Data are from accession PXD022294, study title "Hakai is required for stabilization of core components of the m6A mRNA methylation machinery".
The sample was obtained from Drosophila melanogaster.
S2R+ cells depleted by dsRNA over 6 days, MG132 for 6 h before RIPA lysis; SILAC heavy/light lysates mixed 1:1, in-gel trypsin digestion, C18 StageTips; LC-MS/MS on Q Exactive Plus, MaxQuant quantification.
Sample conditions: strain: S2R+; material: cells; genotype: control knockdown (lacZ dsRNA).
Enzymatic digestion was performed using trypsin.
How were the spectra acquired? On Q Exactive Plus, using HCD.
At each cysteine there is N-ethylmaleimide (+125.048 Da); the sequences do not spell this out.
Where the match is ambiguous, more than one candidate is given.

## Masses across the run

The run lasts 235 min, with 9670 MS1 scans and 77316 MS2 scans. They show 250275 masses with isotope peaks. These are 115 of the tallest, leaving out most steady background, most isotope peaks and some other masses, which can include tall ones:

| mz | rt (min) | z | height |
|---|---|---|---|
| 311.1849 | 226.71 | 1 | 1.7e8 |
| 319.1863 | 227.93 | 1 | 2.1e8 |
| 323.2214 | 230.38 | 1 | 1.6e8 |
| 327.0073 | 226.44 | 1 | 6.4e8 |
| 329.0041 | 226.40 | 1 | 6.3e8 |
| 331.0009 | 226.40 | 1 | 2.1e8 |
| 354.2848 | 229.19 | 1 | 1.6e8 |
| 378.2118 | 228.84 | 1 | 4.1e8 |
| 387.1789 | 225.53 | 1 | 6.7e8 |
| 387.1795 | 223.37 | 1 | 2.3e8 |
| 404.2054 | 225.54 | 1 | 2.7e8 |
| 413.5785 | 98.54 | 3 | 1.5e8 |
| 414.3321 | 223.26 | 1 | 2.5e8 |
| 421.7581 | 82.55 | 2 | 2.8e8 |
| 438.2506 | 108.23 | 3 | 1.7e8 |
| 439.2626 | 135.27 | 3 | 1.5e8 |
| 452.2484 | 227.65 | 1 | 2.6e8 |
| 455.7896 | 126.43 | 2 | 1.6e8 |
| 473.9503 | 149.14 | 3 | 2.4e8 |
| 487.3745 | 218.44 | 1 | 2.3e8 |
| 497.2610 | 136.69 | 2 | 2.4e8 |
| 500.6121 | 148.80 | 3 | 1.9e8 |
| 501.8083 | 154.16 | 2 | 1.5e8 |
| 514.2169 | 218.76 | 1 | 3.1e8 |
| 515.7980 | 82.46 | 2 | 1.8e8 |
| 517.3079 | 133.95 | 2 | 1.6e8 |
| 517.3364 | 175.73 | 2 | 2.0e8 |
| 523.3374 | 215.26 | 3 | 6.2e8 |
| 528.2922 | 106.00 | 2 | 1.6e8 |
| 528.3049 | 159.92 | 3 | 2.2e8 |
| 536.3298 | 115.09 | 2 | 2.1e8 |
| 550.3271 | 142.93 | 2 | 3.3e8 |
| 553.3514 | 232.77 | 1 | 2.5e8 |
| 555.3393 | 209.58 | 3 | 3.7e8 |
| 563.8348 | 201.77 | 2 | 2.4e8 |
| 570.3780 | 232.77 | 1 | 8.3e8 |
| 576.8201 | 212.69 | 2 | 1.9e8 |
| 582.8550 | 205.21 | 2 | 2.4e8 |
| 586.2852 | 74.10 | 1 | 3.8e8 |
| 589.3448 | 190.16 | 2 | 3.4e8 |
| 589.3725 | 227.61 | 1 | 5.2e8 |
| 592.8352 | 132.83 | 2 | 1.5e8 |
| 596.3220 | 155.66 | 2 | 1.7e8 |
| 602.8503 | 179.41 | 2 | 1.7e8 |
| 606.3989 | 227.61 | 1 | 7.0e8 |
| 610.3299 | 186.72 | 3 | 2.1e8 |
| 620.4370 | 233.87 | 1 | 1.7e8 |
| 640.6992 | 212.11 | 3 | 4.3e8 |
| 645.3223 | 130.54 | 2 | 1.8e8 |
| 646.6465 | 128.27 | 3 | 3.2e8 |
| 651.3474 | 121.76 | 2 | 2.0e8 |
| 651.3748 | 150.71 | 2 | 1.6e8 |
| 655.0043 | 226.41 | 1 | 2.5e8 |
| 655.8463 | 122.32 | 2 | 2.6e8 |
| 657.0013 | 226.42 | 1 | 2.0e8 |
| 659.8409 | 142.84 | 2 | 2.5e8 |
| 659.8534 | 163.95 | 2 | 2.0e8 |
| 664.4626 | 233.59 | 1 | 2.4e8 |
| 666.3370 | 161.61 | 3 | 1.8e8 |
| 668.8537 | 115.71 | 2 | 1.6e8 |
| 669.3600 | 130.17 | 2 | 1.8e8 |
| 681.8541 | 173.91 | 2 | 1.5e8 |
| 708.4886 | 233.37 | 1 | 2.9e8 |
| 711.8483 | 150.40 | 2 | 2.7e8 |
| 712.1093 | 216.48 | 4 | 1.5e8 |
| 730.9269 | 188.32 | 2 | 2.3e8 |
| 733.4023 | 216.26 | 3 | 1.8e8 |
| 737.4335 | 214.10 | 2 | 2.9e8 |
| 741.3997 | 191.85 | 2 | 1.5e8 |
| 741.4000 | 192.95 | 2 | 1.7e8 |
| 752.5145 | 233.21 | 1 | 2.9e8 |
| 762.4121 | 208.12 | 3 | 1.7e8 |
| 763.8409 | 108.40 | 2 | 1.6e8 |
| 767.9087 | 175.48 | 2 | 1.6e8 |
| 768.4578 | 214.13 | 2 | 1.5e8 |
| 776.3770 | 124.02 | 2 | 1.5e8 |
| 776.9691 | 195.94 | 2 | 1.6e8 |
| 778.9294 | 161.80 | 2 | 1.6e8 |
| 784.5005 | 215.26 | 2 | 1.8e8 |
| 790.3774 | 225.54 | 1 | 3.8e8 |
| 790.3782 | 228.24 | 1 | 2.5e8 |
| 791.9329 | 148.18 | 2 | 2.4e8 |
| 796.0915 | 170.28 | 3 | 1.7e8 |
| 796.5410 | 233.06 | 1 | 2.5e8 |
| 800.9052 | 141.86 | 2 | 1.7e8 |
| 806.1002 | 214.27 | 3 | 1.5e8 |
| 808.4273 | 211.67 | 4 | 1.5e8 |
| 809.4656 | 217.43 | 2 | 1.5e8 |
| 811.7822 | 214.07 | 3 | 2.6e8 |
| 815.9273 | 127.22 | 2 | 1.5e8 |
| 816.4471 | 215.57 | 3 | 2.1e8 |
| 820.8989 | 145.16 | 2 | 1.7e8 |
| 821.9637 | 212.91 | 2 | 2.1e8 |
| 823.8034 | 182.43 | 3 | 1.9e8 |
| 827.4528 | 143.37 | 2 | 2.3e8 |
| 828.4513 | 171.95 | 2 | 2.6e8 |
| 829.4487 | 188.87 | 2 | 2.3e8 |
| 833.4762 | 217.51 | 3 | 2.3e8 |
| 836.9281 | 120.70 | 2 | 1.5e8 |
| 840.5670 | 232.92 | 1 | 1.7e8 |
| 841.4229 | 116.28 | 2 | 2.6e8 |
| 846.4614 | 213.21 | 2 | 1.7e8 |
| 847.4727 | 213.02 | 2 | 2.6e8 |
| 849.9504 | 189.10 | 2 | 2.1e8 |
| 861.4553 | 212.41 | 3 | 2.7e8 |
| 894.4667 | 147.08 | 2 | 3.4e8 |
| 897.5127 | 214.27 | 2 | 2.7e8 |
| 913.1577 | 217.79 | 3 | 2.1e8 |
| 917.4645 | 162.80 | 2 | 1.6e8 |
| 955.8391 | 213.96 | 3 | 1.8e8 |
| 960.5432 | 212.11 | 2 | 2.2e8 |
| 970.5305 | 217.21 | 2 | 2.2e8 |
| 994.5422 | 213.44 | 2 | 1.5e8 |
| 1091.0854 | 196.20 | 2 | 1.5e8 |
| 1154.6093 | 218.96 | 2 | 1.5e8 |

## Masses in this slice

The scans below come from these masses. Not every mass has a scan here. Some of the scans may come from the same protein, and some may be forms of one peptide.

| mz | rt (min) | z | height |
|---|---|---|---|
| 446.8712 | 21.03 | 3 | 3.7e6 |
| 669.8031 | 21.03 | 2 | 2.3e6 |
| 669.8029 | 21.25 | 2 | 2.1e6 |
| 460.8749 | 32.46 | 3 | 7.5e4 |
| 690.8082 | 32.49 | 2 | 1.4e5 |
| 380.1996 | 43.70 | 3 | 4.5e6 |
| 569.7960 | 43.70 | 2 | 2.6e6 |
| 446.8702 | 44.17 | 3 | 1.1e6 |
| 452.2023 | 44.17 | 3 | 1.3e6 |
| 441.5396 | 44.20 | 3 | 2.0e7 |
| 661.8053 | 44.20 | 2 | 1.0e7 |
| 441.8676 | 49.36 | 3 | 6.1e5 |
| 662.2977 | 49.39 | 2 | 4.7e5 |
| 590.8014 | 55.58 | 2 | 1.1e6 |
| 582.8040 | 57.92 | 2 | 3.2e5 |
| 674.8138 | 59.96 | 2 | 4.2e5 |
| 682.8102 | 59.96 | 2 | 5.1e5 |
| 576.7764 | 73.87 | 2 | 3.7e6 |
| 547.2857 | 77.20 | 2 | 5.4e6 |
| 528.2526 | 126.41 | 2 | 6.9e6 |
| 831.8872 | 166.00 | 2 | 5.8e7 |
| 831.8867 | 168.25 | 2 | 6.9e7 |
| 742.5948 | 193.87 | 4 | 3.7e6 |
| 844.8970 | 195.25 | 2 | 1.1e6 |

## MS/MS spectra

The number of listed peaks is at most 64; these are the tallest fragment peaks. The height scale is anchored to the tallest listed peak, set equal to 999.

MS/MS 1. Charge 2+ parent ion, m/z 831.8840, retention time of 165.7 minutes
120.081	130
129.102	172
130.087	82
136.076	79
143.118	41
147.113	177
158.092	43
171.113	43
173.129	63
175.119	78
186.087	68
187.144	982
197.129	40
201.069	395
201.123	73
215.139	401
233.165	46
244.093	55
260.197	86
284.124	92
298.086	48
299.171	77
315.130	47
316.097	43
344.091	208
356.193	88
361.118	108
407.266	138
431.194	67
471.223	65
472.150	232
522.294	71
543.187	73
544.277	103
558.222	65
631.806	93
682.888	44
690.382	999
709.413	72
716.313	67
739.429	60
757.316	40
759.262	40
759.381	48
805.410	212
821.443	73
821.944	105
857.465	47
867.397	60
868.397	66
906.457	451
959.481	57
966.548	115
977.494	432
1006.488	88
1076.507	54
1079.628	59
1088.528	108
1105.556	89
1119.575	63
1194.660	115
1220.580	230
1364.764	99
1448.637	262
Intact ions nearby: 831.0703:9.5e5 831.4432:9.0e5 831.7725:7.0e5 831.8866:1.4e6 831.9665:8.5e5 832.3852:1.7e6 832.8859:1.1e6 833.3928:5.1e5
Candidate sequences: {"TLCDQATDPADFIK": 0.99}
From: Vinculin (Vinc, O46037)
What each peak is: 147.113 = y1, 260.197 = y2, 407.266 = y3, 522.294 = y4, 690.382 = y6, 805.410 = y7, 906.457 = y8, 977.494 = y9, 1105.556 = y10, 1220.580 = y11, 1448.637 = y12, 215.139 = b2, 558.222 = b4, 757.316 = b6, 129.102 = y1-18, 130.087 = y1-17, 959.481 = y9-18, 1088.528 = y10-17, 544.277 = y10-18(2+), 716.313 = y12-17(2+), 197.129 = b2-18, 187.144 = a2, 244.093 = internal DQ, 284.124 = internal DPA, 315.130 = internal DQA, 316.097 = internal CD-28, 344.091 = internal CD, 431.194 = internal PADF, 472.150 = internal CDQ, 543.187 = internal CDQA, 120.081 = immonium F

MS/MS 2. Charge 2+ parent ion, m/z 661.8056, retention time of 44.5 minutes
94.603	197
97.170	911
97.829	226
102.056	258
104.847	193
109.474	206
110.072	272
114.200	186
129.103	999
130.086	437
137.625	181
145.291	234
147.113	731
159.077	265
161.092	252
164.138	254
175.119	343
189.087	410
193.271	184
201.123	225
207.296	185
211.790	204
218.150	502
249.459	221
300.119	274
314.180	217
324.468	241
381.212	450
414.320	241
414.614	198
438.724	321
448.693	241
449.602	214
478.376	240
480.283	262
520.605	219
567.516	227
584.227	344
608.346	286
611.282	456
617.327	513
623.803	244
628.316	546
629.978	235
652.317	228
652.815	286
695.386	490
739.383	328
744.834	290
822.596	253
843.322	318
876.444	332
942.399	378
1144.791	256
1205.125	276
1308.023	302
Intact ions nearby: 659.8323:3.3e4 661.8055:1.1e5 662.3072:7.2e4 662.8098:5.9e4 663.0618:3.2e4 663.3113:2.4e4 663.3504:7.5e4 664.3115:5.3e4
Candidate sequences: {"TSEEHMQVYAK": 0.99}
From: Vinculin (Vinc, O46037)
What each peak is: 147.113 = y1, 218.150 = y2, 381.212 = y3, 480.283 = y4, 608.346 = y5, 739.383 = y6, 876.444 = y7, 438.724 = y7(2+), 611.282 = y10(2+), 189.087 = b2, 584.227 = b5, 843.322 = b7, 942.399 = b8, 129.103 = y1-18, 130.086 = y1-17, 201.123 = y2-17, 300.119 = b3-18, 161.092 = a2, 102.056 = immonium E, 110.072 = immonium H

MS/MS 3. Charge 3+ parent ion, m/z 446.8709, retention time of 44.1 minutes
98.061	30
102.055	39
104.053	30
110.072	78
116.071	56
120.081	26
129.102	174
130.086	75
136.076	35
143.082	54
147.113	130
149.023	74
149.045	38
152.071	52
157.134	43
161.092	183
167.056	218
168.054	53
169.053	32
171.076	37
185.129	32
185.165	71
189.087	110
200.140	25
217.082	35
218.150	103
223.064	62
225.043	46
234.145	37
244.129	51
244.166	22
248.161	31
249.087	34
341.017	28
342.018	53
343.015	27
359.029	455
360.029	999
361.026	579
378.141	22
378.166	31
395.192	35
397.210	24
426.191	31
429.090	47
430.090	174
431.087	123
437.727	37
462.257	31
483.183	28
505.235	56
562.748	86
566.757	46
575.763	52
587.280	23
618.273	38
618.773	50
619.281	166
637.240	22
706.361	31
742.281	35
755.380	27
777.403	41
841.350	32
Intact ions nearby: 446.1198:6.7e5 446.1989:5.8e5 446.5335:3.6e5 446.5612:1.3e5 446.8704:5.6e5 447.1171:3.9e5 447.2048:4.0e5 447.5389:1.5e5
Compared with scan 2, this peptide measures about 15.99 Da heavier. Shared peaks include that scan's b2, y1 and y2. Shifted by that mass, divided by the ion's charge: scan 2's y6 to 755.380, y10(2+) to 619.281.
Candidate sequences: {"TSEEHM[+15.9949]QVYAK": 0.99}
From: Vinculin (Vinc, O46037)
What each peak is: 147.113 = y1, 218.150 = y2, 755.380 = y6, 575.763 = y9(2+), 619.281 = y10(2+), 189.087 = b2, 129.102 = y1-18, 130.086 = y1-17, 200.140 = y2-18, 566.757 = y9-18(2+), 587.280 = y10-64(2+), 171.076 = b2-18, 161.092 = a2, 102.055 = immonium E, 104.053 = immonium M, 110.072 = immonium H, 136.076 = immonium Y

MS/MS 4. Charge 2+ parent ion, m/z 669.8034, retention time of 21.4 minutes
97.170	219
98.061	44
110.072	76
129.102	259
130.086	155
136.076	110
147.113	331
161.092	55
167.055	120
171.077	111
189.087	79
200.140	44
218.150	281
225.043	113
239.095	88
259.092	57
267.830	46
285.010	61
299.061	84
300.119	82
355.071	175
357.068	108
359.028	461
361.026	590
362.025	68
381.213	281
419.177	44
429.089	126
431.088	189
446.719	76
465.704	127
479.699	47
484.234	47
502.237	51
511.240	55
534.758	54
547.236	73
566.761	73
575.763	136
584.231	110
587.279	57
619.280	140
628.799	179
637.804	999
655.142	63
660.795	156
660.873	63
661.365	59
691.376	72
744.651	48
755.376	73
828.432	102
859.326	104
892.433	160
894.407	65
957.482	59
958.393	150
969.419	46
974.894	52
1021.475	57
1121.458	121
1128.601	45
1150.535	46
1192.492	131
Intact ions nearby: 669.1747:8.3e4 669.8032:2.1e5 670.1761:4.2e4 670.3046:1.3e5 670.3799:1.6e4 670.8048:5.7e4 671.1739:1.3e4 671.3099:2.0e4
The same neutral mass as scan 3, at another charge, but 23 min earlier. Recurring here: that scan's b2, y1, y2, y6, y9(2+) and y10(2+).
Candidate sequences: {"TSEEHM[+15.9949]QVYAK": 0.99}
From: Vinculin (Vinc, O46037)
What each peak is: 147.113 = y1, 218.150 = y2, 381.213 = y3, 755.376 = y6, 892.433 = y7, 446.719 = y7(2+), 1021.475 = y8, 511.240 = y8(2+), 575.763 = y9(2+), 619.280 = y10(2+), 189.087 = b2, 584.231 = b5, 859.326 = b7, 958.393 = b8, 479.699 = b8(2+), 1121.458 = b9, 1192.492 = b10, 129.102 = y1-18, 130.086 = y1-17, 200.140 = y2-18, 691.376 = y6-64, 828.432 = y7-64, 957.482 = y8-64, 502.237 = y8-18(2+), 566.761 = y9-18(2+), 587.279 = y10-64(2+), 171.077 = b2-18, 300.119 = b3-18, 161.092 = a2, 637.804 = parent-64(2+), 660.795 = parent-18(2+), 110.072 = immonium H, 136.076 = immonium Y

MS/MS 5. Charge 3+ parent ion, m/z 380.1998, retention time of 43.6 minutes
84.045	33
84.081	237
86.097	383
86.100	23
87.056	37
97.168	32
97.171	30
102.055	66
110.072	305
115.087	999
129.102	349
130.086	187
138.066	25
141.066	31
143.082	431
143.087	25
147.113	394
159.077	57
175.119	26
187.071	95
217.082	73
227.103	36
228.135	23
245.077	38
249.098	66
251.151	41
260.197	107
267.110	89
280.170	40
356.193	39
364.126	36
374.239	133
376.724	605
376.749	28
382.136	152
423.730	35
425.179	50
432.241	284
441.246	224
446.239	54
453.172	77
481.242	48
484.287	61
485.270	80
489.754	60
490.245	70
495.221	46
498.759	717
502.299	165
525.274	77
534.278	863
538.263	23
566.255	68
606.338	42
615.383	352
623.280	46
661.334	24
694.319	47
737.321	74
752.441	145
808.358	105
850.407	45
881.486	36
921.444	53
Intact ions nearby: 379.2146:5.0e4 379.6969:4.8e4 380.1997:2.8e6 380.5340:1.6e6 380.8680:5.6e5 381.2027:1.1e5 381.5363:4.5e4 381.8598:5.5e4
Candidate sequences: {"AADEHLQNLK": 0.99}
From: Vinculin (Vinc, O46037)
What each peak is: 147.113 = y1, 260.197 = y2, 374.239 = y3, 502.299 = y4, 615.383 = y5, 752.441 = y6, 376.724 = y6(2+), 881.486 = y7, 441.246 = y7(2+), 498.759 = y8(2+), 534.278 = y9(2+), 143.082 = b2, 129.102 = y1-18, 130.086 = y1-17, 484.287 = y4-18, 485.270 = y4-17, 432.241 = y7-18(2+), 489.754 = y8-18(2+), 490.245 = y8-17(2+), 525.274 = y9-18(2+), 115.087 = a2, 159.077 = internal AD-28, 187.071 = internal AD, 217.082 = internal DE-28, 228.135 = internal NL, 245.077 = internal DE, 249.098 = internal EH-18, 251.151 = internal HL, 267.110 = internal EH, 356.193 = internal LQN, 364.126 = internal DEH-18, 382.136 = internal DEH, 453.172 = internal ADEH, 495.221 = internal DEHL, 84.045 = immonium E-18, 84.081 = immonium K-17, 86.097 = immonium L/I, 87.056 = immonium N, 102.055 = immonium E, 110.072 = immonium H

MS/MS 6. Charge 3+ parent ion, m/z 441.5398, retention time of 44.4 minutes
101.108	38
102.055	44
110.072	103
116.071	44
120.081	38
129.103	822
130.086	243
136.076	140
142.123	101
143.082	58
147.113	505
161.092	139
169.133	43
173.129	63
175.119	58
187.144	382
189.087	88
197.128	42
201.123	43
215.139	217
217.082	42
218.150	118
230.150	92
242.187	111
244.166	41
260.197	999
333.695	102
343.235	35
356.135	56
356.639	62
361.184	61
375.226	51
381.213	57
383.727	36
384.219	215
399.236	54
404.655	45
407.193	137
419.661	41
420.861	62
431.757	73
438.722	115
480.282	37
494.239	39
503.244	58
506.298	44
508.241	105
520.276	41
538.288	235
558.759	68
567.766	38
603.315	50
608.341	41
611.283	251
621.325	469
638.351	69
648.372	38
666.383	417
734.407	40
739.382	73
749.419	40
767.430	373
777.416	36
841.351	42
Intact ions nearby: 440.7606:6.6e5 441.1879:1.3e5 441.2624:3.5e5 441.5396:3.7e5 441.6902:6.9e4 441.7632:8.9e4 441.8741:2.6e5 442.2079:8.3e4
Same neutral mass as scan 2, in a different charge state and at about the same time. Recurring here: that scan's y1, y2, y3, y4, y5, y6, y7(2+) and y10(2+).
Candidate sequences: {"TSEEHMQVYAK": 0.99}
From: Vinculin (Vinc, O46037)
What each peak is: 147.113 = y1, 218.150 = y2, 381.213 = y3, 480.282 = y4, 608.341 = y5, 739.382 = y6, 438.722 = y7(2+), 503.244 = y8(2+), 567.766 = y9(2+), 611.283 = y10(2+), 189.087 = b2, 129.103 = y1-18, 130.086 = y1-17, 201.123 = y2-17, 494.239 = y8-18(2+), 558.759 = y9-18(2+), 161.092 = a2, 101.108 = immonium K, 102.055 = immonium E, 110.072 = immonium H, 136.076 = immonium Y

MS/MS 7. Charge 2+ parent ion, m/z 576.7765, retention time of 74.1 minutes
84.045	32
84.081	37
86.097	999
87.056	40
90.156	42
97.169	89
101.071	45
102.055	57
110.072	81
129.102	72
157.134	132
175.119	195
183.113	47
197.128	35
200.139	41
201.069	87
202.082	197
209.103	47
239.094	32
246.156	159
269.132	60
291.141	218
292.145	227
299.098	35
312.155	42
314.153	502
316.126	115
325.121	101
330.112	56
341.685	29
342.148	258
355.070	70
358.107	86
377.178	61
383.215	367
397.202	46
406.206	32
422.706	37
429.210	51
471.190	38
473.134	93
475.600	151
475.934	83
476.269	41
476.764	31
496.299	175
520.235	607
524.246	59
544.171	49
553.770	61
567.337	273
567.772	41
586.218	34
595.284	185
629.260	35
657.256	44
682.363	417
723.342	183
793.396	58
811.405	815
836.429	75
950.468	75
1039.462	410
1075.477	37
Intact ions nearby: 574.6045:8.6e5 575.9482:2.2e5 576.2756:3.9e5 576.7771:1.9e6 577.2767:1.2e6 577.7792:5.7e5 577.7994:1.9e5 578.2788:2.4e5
Candidate sequences: {"LCEDAIHAR": 0.99}
From: Vinculin (Vinc, O46037)
What each peak is: 175.119 = y1, 246.156 = y2, 383.215 = y3, 496.299 = y4, 567.337 = y5, 682.363 = y6, 341.685 = y6(2+), 811.405 = y7, 406.206 = y7(2+), 1039.462 = y8, 520.235 = y8(2+), 342.148 = b2, 471.190 = b3, 586.218 = b4, 657.256 = b5, 793.396 = y7-18, 397.202 = y7-18(2+), 314.153 = a2, 629.260 = a5, 567.772 = parent-18(2+), 209.103 = internal HA, 330.112 = internal CE-28, 358.107 = internal CE, 473.134 = internal CED, 544.171 = internal CEDA, 84.045 = immonium E-18, 86.097 = immonium L/I, 102.055 = immonium E, 110.072 = immonium H
Likely co-fragmented peptide: SNNLQAFSDR [z=2] - 202.082 = b2, 316.126 = b3, 377.178 = y3, 429.210 = b4, 524.246 = y4, 595.284 = y5, 723.342 = y6, 836.429 = y7, 950.468 = y8

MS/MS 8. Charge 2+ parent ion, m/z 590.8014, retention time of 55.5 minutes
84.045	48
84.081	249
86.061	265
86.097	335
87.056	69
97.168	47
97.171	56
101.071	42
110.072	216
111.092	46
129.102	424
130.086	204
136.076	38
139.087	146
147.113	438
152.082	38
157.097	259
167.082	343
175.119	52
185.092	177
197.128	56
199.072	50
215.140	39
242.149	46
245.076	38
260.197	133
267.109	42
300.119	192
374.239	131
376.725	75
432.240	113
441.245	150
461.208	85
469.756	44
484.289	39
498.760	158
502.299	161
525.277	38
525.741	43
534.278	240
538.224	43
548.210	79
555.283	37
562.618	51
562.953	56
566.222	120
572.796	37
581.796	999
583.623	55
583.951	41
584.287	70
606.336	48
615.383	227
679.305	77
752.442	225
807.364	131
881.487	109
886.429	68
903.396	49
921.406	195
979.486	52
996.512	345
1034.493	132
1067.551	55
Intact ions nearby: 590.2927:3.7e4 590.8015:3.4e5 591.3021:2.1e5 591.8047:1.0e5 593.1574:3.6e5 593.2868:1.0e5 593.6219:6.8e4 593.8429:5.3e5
Compared with scan 5, this peptide measures about 42.01 Da heavier. Shared peaks include that scan's y4, y5, y6, y6(2+), y7, y7(2+), y8(2+) and y9(2+). Shifted by that mass: scan 5's b2 to 185.092.
Candidate sequences: {"[+42.0106]-AADEHLQNLK": 0.80}
From: Vinculin (Vinc, O46037), if the peptide is right
What each peak is: 147.113 = y1, 260.197 = y2, 374.239 = y3, 502.299 = y4, 615.383 = y5, 752.442 = y6, 376.725 = y6(2+), 881.487 = y7, 441.245 = y7(2+), 996.512 = y8, 498.760 = y8(2+), 1067.551 = y9, 534.278 = y9(2+), 185.092 = b2, 300.119 = b3, 566.222 = b5, 679.305 = b6, 807.364 = b7, 921.406 = b8, 461.208 = b8(2+), 1034.493 = b9, 129.102 = y1-18, 130.086 = y1-17, 484.289 = y4-18, 432.240 = y7-18(2+), 979.486 = y8-17, 525.277 = y9-18(2+), 167.082 = b2-18, 548.210 = b5-18, 903.396 = b8-18, 86.061 = a1, 157.097 = a2, 538.224 = a5, 581.796 = parent-18(2+), 242.149 = internal LQ, 245.076 = internal DE, 267.109 = internal EH, 84.045 = immonium E-18, 84.081 = immonium K-17, 86.097 = immonium L/I, 87.056 = immonium N, 101.071 = immonium Q, 110.072 = immonium H

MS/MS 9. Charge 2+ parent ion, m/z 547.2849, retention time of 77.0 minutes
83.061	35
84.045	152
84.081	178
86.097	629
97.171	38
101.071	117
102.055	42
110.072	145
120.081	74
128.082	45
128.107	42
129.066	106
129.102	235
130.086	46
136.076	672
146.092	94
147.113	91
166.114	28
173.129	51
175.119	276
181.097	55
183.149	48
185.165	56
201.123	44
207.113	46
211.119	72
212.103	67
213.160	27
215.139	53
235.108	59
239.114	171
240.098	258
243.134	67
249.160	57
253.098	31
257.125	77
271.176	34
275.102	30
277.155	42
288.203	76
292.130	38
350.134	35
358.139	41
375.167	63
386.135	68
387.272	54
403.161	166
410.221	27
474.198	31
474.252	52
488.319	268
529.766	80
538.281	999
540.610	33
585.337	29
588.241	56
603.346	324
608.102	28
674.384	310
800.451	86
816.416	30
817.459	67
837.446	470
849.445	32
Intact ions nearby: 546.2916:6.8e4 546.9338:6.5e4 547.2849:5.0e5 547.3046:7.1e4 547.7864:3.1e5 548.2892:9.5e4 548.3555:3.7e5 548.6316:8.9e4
Candidate sequences: {"QQYADTVLR": 0.99}
From: Vinculin (Vinc, O46037)
What each peak is: 175.119 = y1, 288.203 = y2, 387.272 = y3, 488.319 = y4, 603.346 = y5, 674.384 = y6, 837.446 = y7, 257.125 = b2, 271.176 = y2-17, 585.337 = y5-18, 410.221 = y7-18(2+), 474.252 = y8-18(2+), 239.114 = b2-18, 240.098 = b2-17, 403.161 = b3-17, 474.198 = b4-17, 588.241 = b5-18, 101.071 = a1, 538.281 = parent-18(2+), 173.129 = internal TV-28, 185.165 = internal VL-28, 201.123 = internal TV, 207.113 = internal YA-28, 213.160 = internal VL, 235.108 = internal YA, 292.130 = internal QY, 350.134 = internal YAD, 84.045 = immonium Q-17, 86.097 = immonium L/I, 136.076 = immonium Y

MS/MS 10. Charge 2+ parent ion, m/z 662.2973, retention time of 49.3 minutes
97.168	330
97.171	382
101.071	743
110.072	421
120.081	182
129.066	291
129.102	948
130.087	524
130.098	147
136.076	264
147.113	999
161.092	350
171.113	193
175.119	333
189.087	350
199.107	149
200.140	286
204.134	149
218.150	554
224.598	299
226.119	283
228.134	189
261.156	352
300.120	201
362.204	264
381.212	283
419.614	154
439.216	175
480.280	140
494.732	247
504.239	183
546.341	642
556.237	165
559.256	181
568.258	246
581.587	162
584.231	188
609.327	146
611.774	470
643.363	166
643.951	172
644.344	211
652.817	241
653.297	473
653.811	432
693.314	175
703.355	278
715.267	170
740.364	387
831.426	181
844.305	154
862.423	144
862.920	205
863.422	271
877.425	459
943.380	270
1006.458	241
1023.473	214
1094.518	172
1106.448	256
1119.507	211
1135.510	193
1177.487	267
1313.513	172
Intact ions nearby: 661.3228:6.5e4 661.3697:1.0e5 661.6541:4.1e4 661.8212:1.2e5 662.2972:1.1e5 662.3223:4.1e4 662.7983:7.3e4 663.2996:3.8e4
Relative to scan 6, the neutral mass is about 0.98 Da heavier. The peaks in common include scan 6's b2, y1, y2, y3 and y4. Moved by the same mass, divided by the ion's charge: that scan's y5 to 609.327, y6 to 740.364, y7(2+) to 439.216, y9(2+) to 568.258, y10(2+) to 611.774.
Candidate sequences: {"TSEEHMQ[+0.9840]VYAK": 0.99}
From: Vinculin (Vinc, O46037)
What each peak is: 147.113 = y1, 218.150 = y2, 381.212 = y3, 480.280 = y4, 609.327 = y5, 740.364 = y6, 877.425 = y7, 439.216 = y7(2+), 1006.458 = y8, 1135.510 = y9, 568.258 = y9(2+), 611.774 = y10(2+), 189.087 = b2, 584.231 = b5, 715.267 = b6, 844.305 = b7, 943.380 = b8, 1106.448 = b9, 1177.487 = b10, 129.102 = y1-18, 130.087 = y1-17, 200.140 = y2-18, 494.732 = y8-18(2+), 559.256 = y9-18(2+), 300.120 = b3-18, 161.092 = a2, 556.237 = a5, 653.297 = parent-18(2+), 110.072 = immonium H, 136.076 = immonium Y

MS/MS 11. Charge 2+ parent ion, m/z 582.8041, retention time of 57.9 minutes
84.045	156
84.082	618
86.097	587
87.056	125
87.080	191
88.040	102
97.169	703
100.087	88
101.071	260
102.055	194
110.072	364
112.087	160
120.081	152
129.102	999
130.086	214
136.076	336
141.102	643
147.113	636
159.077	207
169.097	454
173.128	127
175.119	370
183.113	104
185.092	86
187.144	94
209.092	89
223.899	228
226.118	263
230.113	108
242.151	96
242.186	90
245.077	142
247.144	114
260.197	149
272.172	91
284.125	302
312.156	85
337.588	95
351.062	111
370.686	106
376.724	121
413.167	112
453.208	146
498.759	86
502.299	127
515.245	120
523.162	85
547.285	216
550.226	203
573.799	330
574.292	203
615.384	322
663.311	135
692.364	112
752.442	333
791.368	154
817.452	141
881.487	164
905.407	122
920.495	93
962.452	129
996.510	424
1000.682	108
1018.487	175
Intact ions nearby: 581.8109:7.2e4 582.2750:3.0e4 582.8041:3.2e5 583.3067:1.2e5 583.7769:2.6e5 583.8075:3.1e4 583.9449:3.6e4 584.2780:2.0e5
Candidate sequences: {"[+26.0157]-AADEHLQNLK": 0.35}
From: Vinculin (Vinc, O46037), if the peptide is right
What each peak is: 147.113 = y1, 260.197 = y2, 502.299 = y4, 615.384 = y5, 752.442 = y6, 376.724 = y6(2+), 881.487 = y7, 996.510 = y8, 498.759 = y8(2+), 169.097 = b2, 284.125 = b3, 413.167 = b4, 550.226 = b5, 663.311 = b6, 791.368 = b7, 905.407 = b8, 453.208 = b8(2+), 1018.487 = b9, 129.102 = y1-18, 130.086 = y1-17, 242.186 = y2-18, 141.102 = a2, 573.799 = parent-18(2+), 574.292 = parent-17(2+), 242.151 = internal LQ, 245.077 = internal DE, 84.045 = immonium E-18, 84.082 = immonium K-17, 86.097 = immonium L/I, 87.056 = immonium N, 88.040 = immonium D, 101.071 = immonium Q, 102.055 = immonium E, 110.072 = immonium H

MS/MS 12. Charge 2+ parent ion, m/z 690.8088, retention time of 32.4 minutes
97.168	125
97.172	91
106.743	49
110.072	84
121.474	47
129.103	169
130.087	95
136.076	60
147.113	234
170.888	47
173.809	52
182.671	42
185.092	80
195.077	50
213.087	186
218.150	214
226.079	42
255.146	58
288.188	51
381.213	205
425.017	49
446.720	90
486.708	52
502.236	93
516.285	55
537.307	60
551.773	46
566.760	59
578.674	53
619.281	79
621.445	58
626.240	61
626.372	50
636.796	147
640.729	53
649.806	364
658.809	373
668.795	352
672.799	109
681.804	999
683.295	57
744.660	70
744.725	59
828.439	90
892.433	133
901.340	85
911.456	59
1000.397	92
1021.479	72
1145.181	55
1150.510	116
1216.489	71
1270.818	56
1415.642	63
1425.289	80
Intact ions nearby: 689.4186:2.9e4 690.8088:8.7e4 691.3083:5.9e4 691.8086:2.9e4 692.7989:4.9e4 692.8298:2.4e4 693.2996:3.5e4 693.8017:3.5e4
Against scan 4, the neutral mass is about 42.01 Da heavier. Shared peaks include scan 4's y1, y2, y3, y7, y7(2+), y8 and y10(2+). Shifted by that mass: that scan's b5 to 626.240, b7 to 901.340, b8 to 1000.397.
Candidate sequences: {"[+42.0106]-TSEEHM[+15.9949]QVYAK": 0.85}
From: Vinculin (Vinc, O46037)
What each peak is: 147.113 = y1, 218.150 = y2, 381.213 = y3, 892.433 = y7, 446.720 = y7(2+), 1021.479 = y8, 1150.510 = y9, 619.281 = y10(2+), 626.240 = b5, 901.340 = b7, 1000.397 = b8, 129.103 = y1-18, 130.087 = y1-17, 828.439 = y7-64, 502.236 = y8-18(2+), 566.760 = y9-18(2+), 213.087 = b2-18, 1216.489 = b10-18, 658.809 = parent-64(2+), 681.804 = parent-18(2+), 110.072 = immonium H, 136.076 = immonium Y

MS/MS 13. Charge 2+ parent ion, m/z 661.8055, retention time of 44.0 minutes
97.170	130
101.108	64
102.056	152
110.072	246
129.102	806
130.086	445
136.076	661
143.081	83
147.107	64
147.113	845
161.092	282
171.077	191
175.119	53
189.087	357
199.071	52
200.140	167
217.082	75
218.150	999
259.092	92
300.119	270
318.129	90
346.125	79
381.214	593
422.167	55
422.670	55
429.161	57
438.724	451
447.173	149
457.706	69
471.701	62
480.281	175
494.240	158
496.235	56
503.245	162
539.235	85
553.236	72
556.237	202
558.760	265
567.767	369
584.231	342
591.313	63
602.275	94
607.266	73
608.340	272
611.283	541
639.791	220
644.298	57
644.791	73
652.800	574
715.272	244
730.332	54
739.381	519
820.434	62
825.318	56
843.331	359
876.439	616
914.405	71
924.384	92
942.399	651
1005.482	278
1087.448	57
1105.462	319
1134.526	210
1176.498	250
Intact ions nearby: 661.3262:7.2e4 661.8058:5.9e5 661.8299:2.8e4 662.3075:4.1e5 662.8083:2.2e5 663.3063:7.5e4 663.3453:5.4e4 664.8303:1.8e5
Same precursor as scan 2 and at about the same time. Shared peaks include scan 2's y2, y3, y4, y5, y6, y7, y7(2+) and y10(2+).
Candidate sequences: {"TSEEHMQVYAK": 0.99}
From: Vinculin (Vinc, O46037)
What each peak is: 147.113 = y1, 218.150 = y2, 381.214 = y3, 480.281 = y4, 608.340 = y5, 739.381 = y6, 876.439 = y7, 438.724 = y7(2+), 1005.482 = y8, 503.245 = y8(2+), 1134.526 = y9, 567.767 = y9(2+), 611.283 = y10(2+), 189.087 = b2, 318.129 = b3, 447.173 = b4, 584.231 = b5, 715.272 = b6, 843.331 = b7, 422.167 = b7(2+), 942.399 = b8, 471.701 = b8(2+), 1105.462 = b9, 553.236 = b9(2+), 1176.498 = b10, 129.102 = y1-18, 130.086 = y1-17, 200.140 = y2-18, 591.313 = y5-17, 494.240 = y8-18(2+), 558.760 = y9-18(2+), 602.275 = y10-18(2+), 171.077 = b2-18, 300.119 = b3-18, 429.161 = b4-18, 825.318 = b7-18, 924.384 = b8-18, 1087.448 = b9-18, 161.092 = a2, 556.237 = a5, 914.405 = a8, 652.800 = parent-18(2+), 199.071 = internal SE-18, 217.082 = internal SE, 259.092 = internal EE, 346.125 = internal SEE, 496.235 = internal HMQV, 101.108 = immonium K, 102.056 = immonium E, 110.072 = immonium H, 136.076 = immonium Y, 422.670 = b7(2+) iso1

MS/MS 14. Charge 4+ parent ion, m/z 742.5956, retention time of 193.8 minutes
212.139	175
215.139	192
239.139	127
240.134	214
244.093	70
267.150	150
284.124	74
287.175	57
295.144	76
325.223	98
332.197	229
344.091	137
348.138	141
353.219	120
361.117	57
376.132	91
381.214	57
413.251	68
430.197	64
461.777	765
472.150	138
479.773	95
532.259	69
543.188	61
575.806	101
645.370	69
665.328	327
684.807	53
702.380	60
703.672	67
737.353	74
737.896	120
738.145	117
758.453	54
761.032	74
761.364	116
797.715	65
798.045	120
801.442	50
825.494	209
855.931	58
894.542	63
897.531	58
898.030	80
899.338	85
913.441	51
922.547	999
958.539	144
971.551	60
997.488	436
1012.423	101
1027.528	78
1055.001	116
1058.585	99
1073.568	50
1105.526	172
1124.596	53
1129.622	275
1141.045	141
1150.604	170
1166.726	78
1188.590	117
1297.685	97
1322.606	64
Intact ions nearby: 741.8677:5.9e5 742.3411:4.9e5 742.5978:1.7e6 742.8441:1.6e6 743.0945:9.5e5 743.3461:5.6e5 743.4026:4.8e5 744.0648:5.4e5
Candidate sequences: {"TLCDQATDPADFIKTSEEHMQVYAK selected as M+1": 0.90}
From: Vinculin (Vinc, O46037)
What each peak is: 381.214 = y3, 1322.606 = y11, 855.931 = y14(2+), 913.441 = y15(2+), 997.488 = y17(2+), 665.328 = y17(3+), 1055.001 = y18(2+), 703.672 = y18(3+), 1105.526 = y19(2+), 737.353 = y19(3+), 1141.045 = y20(2+), 761.032 = y20(3+), 215.139 = b2, 284.124 = internal DPA, 472.150 = internal CDQ, 543.188 = internal CDQA, 761.364 = y20(3+) iso1

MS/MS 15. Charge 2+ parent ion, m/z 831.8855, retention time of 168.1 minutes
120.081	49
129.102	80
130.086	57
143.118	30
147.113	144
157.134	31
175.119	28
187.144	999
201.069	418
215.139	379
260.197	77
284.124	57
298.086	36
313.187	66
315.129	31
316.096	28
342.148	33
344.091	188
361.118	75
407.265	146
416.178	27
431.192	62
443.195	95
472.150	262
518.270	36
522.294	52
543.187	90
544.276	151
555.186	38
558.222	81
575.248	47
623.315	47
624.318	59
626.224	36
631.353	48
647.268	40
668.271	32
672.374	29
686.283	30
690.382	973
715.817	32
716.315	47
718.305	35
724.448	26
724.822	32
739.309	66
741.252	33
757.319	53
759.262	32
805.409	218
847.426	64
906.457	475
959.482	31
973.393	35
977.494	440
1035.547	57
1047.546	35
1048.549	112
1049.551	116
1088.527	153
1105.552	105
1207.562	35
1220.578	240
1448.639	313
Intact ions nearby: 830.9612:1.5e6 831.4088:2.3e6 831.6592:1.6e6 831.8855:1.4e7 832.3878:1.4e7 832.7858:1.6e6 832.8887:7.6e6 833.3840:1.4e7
The same precursor as scan 1, but 2 min later. The peaks in common include that scan's y4, y6, y7, y8, y9, y10, y11 and y12.
Candidate sequences: {"TLCDQATDPADFIK": 0.99}
From: Vinculin (Vinc, O46037)
What each peak is: 147.113 = y1, 260.197 = y2, 407.265 = y3, 522.294 = y4, 690.382 = y6, 805.409 = y7, 906.457 = y8, 977.494 = y9, 1105.552 = y10, 1220.578 = y11, 1448.639 = y12, 724.822 = y12(2+), 215.139 = b2, 443.195 = b3, 558.222 = b4, 686.283 = b5, 757.319 = b6, 973.393 = b8, 129.102 = y1-18, 130.086 = y1-17, 672.374 = y6-18, 959.482 = y9-18, 1088.527 = y10-17, 544.276 = y10-18(2+), 715.817 = y12-18(2+), 716.315 = y12-17(2+), 668.271 = b5-18, 739.309 = b6-18, 187.144 = a2, 284.124 = internal DPA, 315.129 = internal DQA, 316.096 = internal CD-28, 342.148 = internal LC, 344.091 = internal CD, 416.178 = internal DQAT, 431.192 = internal PADF, 472.150 = internal CDQ, 543.187 = internal CDQA, 120.081 = immonium F

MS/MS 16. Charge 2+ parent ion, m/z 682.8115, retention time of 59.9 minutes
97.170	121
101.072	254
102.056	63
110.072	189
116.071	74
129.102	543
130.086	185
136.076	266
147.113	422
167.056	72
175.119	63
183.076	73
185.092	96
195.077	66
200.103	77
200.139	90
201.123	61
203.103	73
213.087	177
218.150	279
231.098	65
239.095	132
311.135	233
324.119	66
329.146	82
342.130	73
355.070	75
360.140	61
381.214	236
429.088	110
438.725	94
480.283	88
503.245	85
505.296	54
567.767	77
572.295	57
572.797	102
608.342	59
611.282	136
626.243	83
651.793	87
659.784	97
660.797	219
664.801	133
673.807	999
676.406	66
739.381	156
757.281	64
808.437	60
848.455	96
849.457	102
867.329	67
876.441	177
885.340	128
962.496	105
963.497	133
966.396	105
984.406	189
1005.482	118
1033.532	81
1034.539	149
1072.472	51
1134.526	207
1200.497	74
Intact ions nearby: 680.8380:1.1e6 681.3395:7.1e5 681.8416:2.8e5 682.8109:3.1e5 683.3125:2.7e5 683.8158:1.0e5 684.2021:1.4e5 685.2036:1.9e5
Compared with scan 12, this peptide measures about 15.99 Da lighter. The peaks in common include scan 12's b5, y1, y2 and y3. Moved by the same mass, divided by the ion's charge: scan 12's b7 to 885.340, b8 to 984.406, y7 to 876.441, y7(2+) to 438.725, y8 to 1005.482.
Candidate sequences: {"[+42.0106]-TSEEHMQVYAK": 0.85}
From: Vinculin (Vinc, O46037)
What each peak is: 147.113 = y1, 218.150 = y2, 381.214 = y3, 480.283 = y4, 608.342 = y5, 739.381 = y6, 876.441 = y7, 438.725 = y7(2+), 1005.482 = y8, 503.245 = y8(2+), 1134.526 = y9, 567.767 = y9(2+), 611.282 = y10(2+), 231.098 = b2, 360.140 = b3, 626.243 = b5, 757.281 = b6, 885.340 = b7, 984.406 = b8, 129.102 = y1-18, 130.086 = y1-17, 200.139 = y2-18, 201.123 = y2-17, 213.087 = b2-18, 342.130 = b3-18, 867.329 = b7-18, 966.396 = b8-18, 1200.497 = b10-18, 116.071 = a1, 203.103 = a2, 673.807 = parent-18(2+), 101.072 = immonium Q, 102.056 = immonium E, 110.072 = immonium H, 136.076 = immonium Y

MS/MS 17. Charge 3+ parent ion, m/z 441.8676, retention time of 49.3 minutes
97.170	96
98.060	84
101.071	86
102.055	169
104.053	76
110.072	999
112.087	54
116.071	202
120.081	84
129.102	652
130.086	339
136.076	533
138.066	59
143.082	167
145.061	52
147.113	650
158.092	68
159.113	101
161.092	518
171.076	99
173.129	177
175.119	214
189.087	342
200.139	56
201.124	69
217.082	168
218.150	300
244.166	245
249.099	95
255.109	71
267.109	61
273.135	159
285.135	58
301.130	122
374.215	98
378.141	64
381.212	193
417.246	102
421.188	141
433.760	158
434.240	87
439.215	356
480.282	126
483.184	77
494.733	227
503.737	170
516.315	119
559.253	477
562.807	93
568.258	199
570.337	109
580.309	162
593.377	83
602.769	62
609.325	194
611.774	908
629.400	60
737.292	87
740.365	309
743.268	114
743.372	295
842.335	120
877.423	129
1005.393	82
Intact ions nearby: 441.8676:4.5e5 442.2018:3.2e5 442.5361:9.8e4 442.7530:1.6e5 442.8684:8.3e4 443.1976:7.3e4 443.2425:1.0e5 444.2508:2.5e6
The same neutral mass as scan 10, in a different charge state and at about the same time. The peaks in common include scan 10's y3, y4, y5, y6, y7, y7(2+), y9(2+) and y10(2+).
Candidate sequences: {"TSEEHMQ[+0.9840]VYAK": 0.99}
From: Vinculin (Vinc, O46037)
What each peak is: 147.113 = y1, 218.150 = y2, 381.212 = y3, 480.282 = y4, 609.325 = y5, 740.365 = y6, 877.423 = y7, 439.215 = y7(2+), 503.737 = y8(2+), 568.258 = y9(2+), 611.774 = y10(2+), 189.087 = b2, 129.102 = y1-18, 130.086 = y1-17, 200.139 = y2-18, 201.124 = y2-17, 494.733 = y8-18(2+), 559.253 = y9-18(2+), 602.769 = y10-18(2+), 171.076 = b2-18, 161.092 = a2, 217.082 = internal SE, 249.099 = internal EH-18, 267.109 = internal EH, 483.184 = internal SEEH, 102.055 = immonium E, 104.053 = immonium M, 110.072 = immonium H, 136.076 = immonium Y

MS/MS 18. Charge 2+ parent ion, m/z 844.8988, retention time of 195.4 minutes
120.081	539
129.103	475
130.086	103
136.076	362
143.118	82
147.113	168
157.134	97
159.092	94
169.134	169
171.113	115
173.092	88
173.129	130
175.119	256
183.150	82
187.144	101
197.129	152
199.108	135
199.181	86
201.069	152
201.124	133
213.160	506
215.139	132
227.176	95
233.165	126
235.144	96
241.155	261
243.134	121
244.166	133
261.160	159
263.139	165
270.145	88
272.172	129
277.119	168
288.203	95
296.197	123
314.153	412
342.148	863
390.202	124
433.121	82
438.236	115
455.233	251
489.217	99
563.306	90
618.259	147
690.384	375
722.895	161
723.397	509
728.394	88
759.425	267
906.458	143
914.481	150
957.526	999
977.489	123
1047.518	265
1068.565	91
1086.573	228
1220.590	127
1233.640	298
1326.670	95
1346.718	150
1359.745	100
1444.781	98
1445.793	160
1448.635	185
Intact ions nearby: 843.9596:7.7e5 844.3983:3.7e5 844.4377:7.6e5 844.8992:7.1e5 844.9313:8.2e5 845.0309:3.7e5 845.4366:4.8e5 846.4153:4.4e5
Candidate sequences: {"[+26.0157]-TLCDQATDPADFIK": 0.30}
From: Vinculin (Vinc, O46037), if the peptide is right
What each peak is: 147.113 = y1, 690.384 = y6, 906.458 = y8, 977.489 = y9, 1220.590 = y11, 1448.635 = y12, 241.155 = b2, 129.103 = y1-18, 130.086 = y1-17, 213.160 = a2, 120.081 = immonium F

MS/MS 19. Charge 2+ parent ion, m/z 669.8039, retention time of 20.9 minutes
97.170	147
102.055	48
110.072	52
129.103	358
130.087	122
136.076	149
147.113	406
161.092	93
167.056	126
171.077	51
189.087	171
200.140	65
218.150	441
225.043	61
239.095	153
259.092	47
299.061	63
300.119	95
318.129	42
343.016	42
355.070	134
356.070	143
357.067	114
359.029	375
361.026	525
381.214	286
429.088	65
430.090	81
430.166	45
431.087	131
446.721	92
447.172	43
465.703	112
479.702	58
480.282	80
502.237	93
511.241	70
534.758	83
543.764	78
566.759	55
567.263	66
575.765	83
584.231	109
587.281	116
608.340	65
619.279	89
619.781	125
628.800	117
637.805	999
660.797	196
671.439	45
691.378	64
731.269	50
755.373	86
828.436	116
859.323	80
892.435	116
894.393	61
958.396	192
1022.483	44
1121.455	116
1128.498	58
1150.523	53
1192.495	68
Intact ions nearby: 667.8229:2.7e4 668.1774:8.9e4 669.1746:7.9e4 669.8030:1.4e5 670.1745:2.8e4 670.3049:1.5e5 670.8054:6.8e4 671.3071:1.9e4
Same precursor as scan 4 and at about the same time. The peaks in common include that scan's y2, y3, y6, y7, y7(2+), y8(2+), y9(2+) and y10(2+).
Candidate sequences: {"TSEEHM[+15.9949]QVYAK": 0.99}
From: Vinculin (Vinc, O46037)
What each peak is: 147.113 = y1, 218.150 = y2, 381.214 = y3, 480.282 = y4, 608.340 = y5, 755.373 = y6, 892.435 = y7, 446.721 = y7(2+), 511.241 = y8(2+), 1150.523 = y9, 575.765 = y9(2+), 619.279 = y10(2+), 189.087 = b2, 318.129 = b3, 447.172 = b4, 584.231 = b5, 731.269 = b6, 859.323 = b7, 430.166 = b7(2+), 958.396 = b8, 479.702 = b8(2+), 1121.455 = b9, 1192.495 = b10, 129.103 = y1-18, 130.087 = y1-17, 200.140 = y2-18, 691.378 = y6-64, 828.436 = y7-64, 502.237 = y8-18(2+), 543.764 = y9-64(2+), 566.759 = y9-18(2+), 587.281 = y10-64(2+), 171.077 = b2-18, 300.119 = b3-18, 894.393 = b8-64, 1128.498 = b10-64, 161.092 = a2, 637.805 = parent-64(2+), 660.797 = parent-18(2+), 259.092 = internal EE, 102.055 = immonium E, 110.072 = immonium H, 136.076 = immonium Y, 567.263 = y9-18(2+) iso1, 619.781 = y10(2+) iso1

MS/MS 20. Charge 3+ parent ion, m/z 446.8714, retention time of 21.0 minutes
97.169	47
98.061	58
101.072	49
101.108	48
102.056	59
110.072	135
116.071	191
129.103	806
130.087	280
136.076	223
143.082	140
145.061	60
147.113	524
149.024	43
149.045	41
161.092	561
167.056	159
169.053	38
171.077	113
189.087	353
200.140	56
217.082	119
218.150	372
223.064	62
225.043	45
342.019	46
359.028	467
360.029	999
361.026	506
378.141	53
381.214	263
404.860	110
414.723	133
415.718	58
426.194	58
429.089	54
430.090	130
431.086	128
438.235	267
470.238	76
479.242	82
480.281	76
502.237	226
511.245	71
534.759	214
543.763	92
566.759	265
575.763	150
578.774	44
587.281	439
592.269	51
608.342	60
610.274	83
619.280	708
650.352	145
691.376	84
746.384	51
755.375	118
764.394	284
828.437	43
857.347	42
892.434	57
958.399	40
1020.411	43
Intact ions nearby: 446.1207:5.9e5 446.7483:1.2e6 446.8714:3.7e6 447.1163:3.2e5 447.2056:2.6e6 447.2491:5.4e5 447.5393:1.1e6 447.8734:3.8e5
Same neutral mass as scan 4, in a different charge state and at about the same time. The peaks in common include scan 4's y1, y2, y3, y6, y7, y8(2+), y9(2+) and y10(2+).
Candidate sequences: {"TSEEHM[+15.9949]QVYAK": 0.99}
From: Vinculin (Vinc, O46037)
What each peak is: 147.113 = y1, 218.150 = y2, 381.214 = y3, 480.281 = y4, 608.342 = y5, 755.375 = y6, 892.434 = y7, 511.245 = y8(2+), 575.763 = y9(2+), 619.280 = y10(2+), 189.087 = b2, 958.399 = b8, 129.103 = y1-18, 130.087 = y1-17, 200.140 = y2-18, 691.376 = y6-64, 828.437 = y7-64, 479.242 = y8-64(2+), 502.237 = y8-18(2+), 543.763 = y9-64(2+), 566.759 = y9-18(2+), 587.281 = y10-64(2+), 610.274 = y10-18(2+), 171.077 = b2-18, 161.092 = a2, 217.082 = internal SE, 101.072 = immonium Q, 101.108 = immonium K, 102.056 = immonium E, 110.072 = immonium H, 136.076 = immonium Y

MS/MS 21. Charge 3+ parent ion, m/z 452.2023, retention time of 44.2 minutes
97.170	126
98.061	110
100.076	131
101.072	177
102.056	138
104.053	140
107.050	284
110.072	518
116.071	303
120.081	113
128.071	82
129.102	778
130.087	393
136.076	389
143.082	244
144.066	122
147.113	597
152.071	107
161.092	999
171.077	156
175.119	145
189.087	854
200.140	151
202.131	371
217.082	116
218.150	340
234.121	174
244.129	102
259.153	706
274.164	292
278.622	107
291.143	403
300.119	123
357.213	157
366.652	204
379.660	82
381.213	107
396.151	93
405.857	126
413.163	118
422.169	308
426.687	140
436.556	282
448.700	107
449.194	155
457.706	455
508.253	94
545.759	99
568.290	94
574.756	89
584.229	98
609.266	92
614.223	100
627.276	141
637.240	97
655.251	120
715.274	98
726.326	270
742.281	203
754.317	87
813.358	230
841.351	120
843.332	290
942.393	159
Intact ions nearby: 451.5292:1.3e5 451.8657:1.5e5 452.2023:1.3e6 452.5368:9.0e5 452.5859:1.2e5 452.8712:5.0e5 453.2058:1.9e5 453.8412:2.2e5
Candidate sequences: unidentified

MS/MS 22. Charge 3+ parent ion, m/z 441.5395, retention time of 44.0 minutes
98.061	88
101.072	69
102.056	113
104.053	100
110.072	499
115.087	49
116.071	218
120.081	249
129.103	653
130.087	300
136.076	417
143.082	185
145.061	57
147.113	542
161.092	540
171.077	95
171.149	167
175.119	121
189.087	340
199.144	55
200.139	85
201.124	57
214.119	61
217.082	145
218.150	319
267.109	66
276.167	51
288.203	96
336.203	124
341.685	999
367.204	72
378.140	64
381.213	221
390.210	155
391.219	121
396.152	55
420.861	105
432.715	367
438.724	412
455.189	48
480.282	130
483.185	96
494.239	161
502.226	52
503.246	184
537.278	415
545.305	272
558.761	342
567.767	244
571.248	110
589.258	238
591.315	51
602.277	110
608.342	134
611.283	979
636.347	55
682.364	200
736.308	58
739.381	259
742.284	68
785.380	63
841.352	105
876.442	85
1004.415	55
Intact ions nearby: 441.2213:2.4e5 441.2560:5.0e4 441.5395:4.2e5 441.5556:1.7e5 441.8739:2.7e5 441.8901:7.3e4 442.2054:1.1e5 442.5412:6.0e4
Same neutral mass as scan 2, in a different charge state and at about the same time. Recurring here: that scan's y2, y3, y4, y5, y6, y7, y7(2+) and y10(2+).
Candidate sequences: {"TSEEHMQVYAK": 0.99}
From: Vinculin (Vinc, O46037)
What each peak is: 147.113 = y1, 218.150 = y2, 381.213 = y3, 480.282 = y4, 608.342 = y5, 739.381 = y6, 876.442 = y7, 438.724 = y7(2+), 503.246 = y8(2+), 567.767 = y9(2+), 611.283 = y10(2+), 189.087 = b2, 129.103 = y1-18, 130.087 = y1-17, 200.139 = y2-18, 201.124 = y2-17, 591.315 = y5-17, 494.239 = y8-18(2+), 558.761 = y9-18(2+), 602.277 = y10-18(2+), 171.077 = b2-18, 161.092 = a2, 217.082 = internal SE, 267.109 = internal EH, 378.140 = internal EEH-18, 396.152 = internal EEH, 483.185 = internal SEEH, 101.072 = immonium Q, 102.056 = immonium E, 104.053 = immonium M, 110.072 = immonium H, 136.076 = immonium Y
Likely co-fragmented peptide: KGNSDSPVFSQR [z=3] - 175.119 = y1, 390.210 = y3, 502.226 = b5, 537.278 = y4, 589.258 = b6, 636.347 = y5, 785.380 = b8

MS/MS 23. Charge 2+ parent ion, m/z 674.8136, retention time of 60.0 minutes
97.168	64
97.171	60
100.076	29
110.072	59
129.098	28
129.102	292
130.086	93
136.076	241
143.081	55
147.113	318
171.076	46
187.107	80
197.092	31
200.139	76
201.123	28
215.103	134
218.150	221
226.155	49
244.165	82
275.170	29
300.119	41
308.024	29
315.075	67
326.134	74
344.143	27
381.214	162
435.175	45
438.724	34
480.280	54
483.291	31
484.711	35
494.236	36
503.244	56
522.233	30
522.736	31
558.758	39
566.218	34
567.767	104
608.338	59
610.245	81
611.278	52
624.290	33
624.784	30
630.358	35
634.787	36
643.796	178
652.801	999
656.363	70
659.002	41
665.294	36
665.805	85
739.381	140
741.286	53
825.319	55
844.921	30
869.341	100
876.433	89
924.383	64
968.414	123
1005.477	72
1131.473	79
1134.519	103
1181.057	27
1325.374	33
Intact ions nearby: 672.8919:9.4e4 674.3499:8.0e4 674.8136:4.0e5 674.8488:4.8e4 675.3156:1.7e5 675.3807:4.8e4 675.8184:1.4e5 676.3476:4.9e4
Against scan 6, the neutral mass is about 26.02 Da heavier. Recurring here: that scan's y3, y4, y5, y6, y7(2+), y8(2+), y9(2+) and y10(2+). Shifted by that mass: scan 6's b2 to 215.103.
Candidate sequences: {"[+26.0157]-TSEEHMQVYAK": 0.65}
From: Vinculin (Vinc, O46037), if the peptide is right
What each peak is: 147.113 = y1, 218.150 = y2, 381.214 = y3, 480.280 = y4, 608.338 = y5, 739.381 = y6, 876.433 = y7, 438.724 = y7(2+), 1005.477 = y8, 503.244 = y8(2+), 1134.519 = y9, 567.767 = y9(2+), 611.278 = y10(2+), 215.103 = b2, 344.143 = b3, 610.245 = b5, 741.286 = b6, 869.341 = b7, 435.175 = b7(2+), 968.414 = b8, 484.711 = b8(2+), 1131.473 = b9, 129.102 = y1-18, 130.086 = y1-17, 200.139 = y2-18, 201.123 = y2-17, 494.236 = y8-18(2+), 558.758 = y9-18(2+), 197.092 = b2-18, 326.134 = b3-18, 100.076 = a1, 187.107 = a2, 665.805 = parent-18(2+), 522.233 = internal MQVY, 110.072 = immonium H, 136.076 = immonium Y

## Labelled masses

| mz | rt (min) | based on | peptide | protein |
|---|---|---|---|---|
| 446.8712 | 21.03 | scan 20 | TSEEHM[+15.9949]QVYAK | Vinc |
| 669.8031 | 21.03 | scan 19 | TSEEHM[+15.9949]QVYAK | Vinc |
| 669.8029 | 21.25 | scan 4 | TSEEHM[+15.9949]QVYAK | Vinc |
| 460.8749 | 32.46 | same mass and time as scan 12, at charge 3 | [+42.0106]-TSEEHM[+15.9949]QVYAK | Vinc |
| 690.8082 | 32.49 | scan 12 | [+42.0106]-TSEEHM[+15.9949]QVYAK | Vinc |
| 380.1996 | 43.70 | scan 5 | AADEHLQNLK | Vinc |
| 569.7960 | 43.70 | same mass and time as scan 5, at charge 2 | AADEHLQNLK | Vinc |
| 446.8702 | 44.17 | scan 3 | TSEEHM[+15.9949]QVYAK | Vinc |
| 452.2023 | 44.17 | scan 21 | unknown | - |
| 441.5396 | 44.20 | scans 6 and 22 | TSEEHMQVYAK | Vinc |
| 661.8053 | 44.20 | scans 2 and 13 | TSEEHMQVYAK | Vinc |
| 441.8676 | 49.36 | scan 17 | TSEEHMQ[+0.9840]VYAK | Vinc |
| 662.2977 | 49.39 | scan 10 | TSEEHMQ[+0.9840]VYAK | Vinc |
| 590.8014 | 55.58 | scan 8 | [+42.0106]-AADEHLQNLK (uncertain) | Vinc, if the peptide is right |
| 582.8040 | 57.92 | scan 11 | [+26.0157]-AADEHLQNLK (only a guess) | Vinc, if the peptide is right |
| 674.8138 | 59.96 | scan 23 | [+26.0157]-TSEEHMQVYAK (uncertain) | Vinc, if the peptide is right |
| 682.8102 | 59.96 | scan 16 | [+42.0106]-TSEEHMQVYAK | Vinc |
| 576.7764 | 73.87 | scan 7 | LCEDAIHAR | Vinc |
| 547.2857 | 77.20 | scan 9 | QQYADTVLR | Vinc |
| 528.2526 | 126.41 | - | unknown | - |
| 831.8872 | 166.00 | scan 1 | TLCDQATDPADFIK | Vinc |
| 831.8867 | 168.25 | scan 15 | TLCDQATDPADFIK | Vinc |
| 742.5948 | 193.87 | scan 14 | TLCDQATDPADFIKTSEEHMQVYAK selected as M+1 | Vinc |
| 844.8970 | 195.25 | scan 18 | [+26.0157]-TLCDQATDPADFIK (only a guess) | Vinc, if the peptide is right |

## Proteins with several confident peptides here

- Scans 1, 2, 3, 4, 5, 6, 7, 9, 10, 12, 13, 14, 15, 16, 17, 19, 20 and 22: 6 peptides of Vinculin (Vinc, O46037). These scans cover residues 576-594 and 597-630 of its 961 residues. Scans 8, 11, 18 and 23 may belong here too.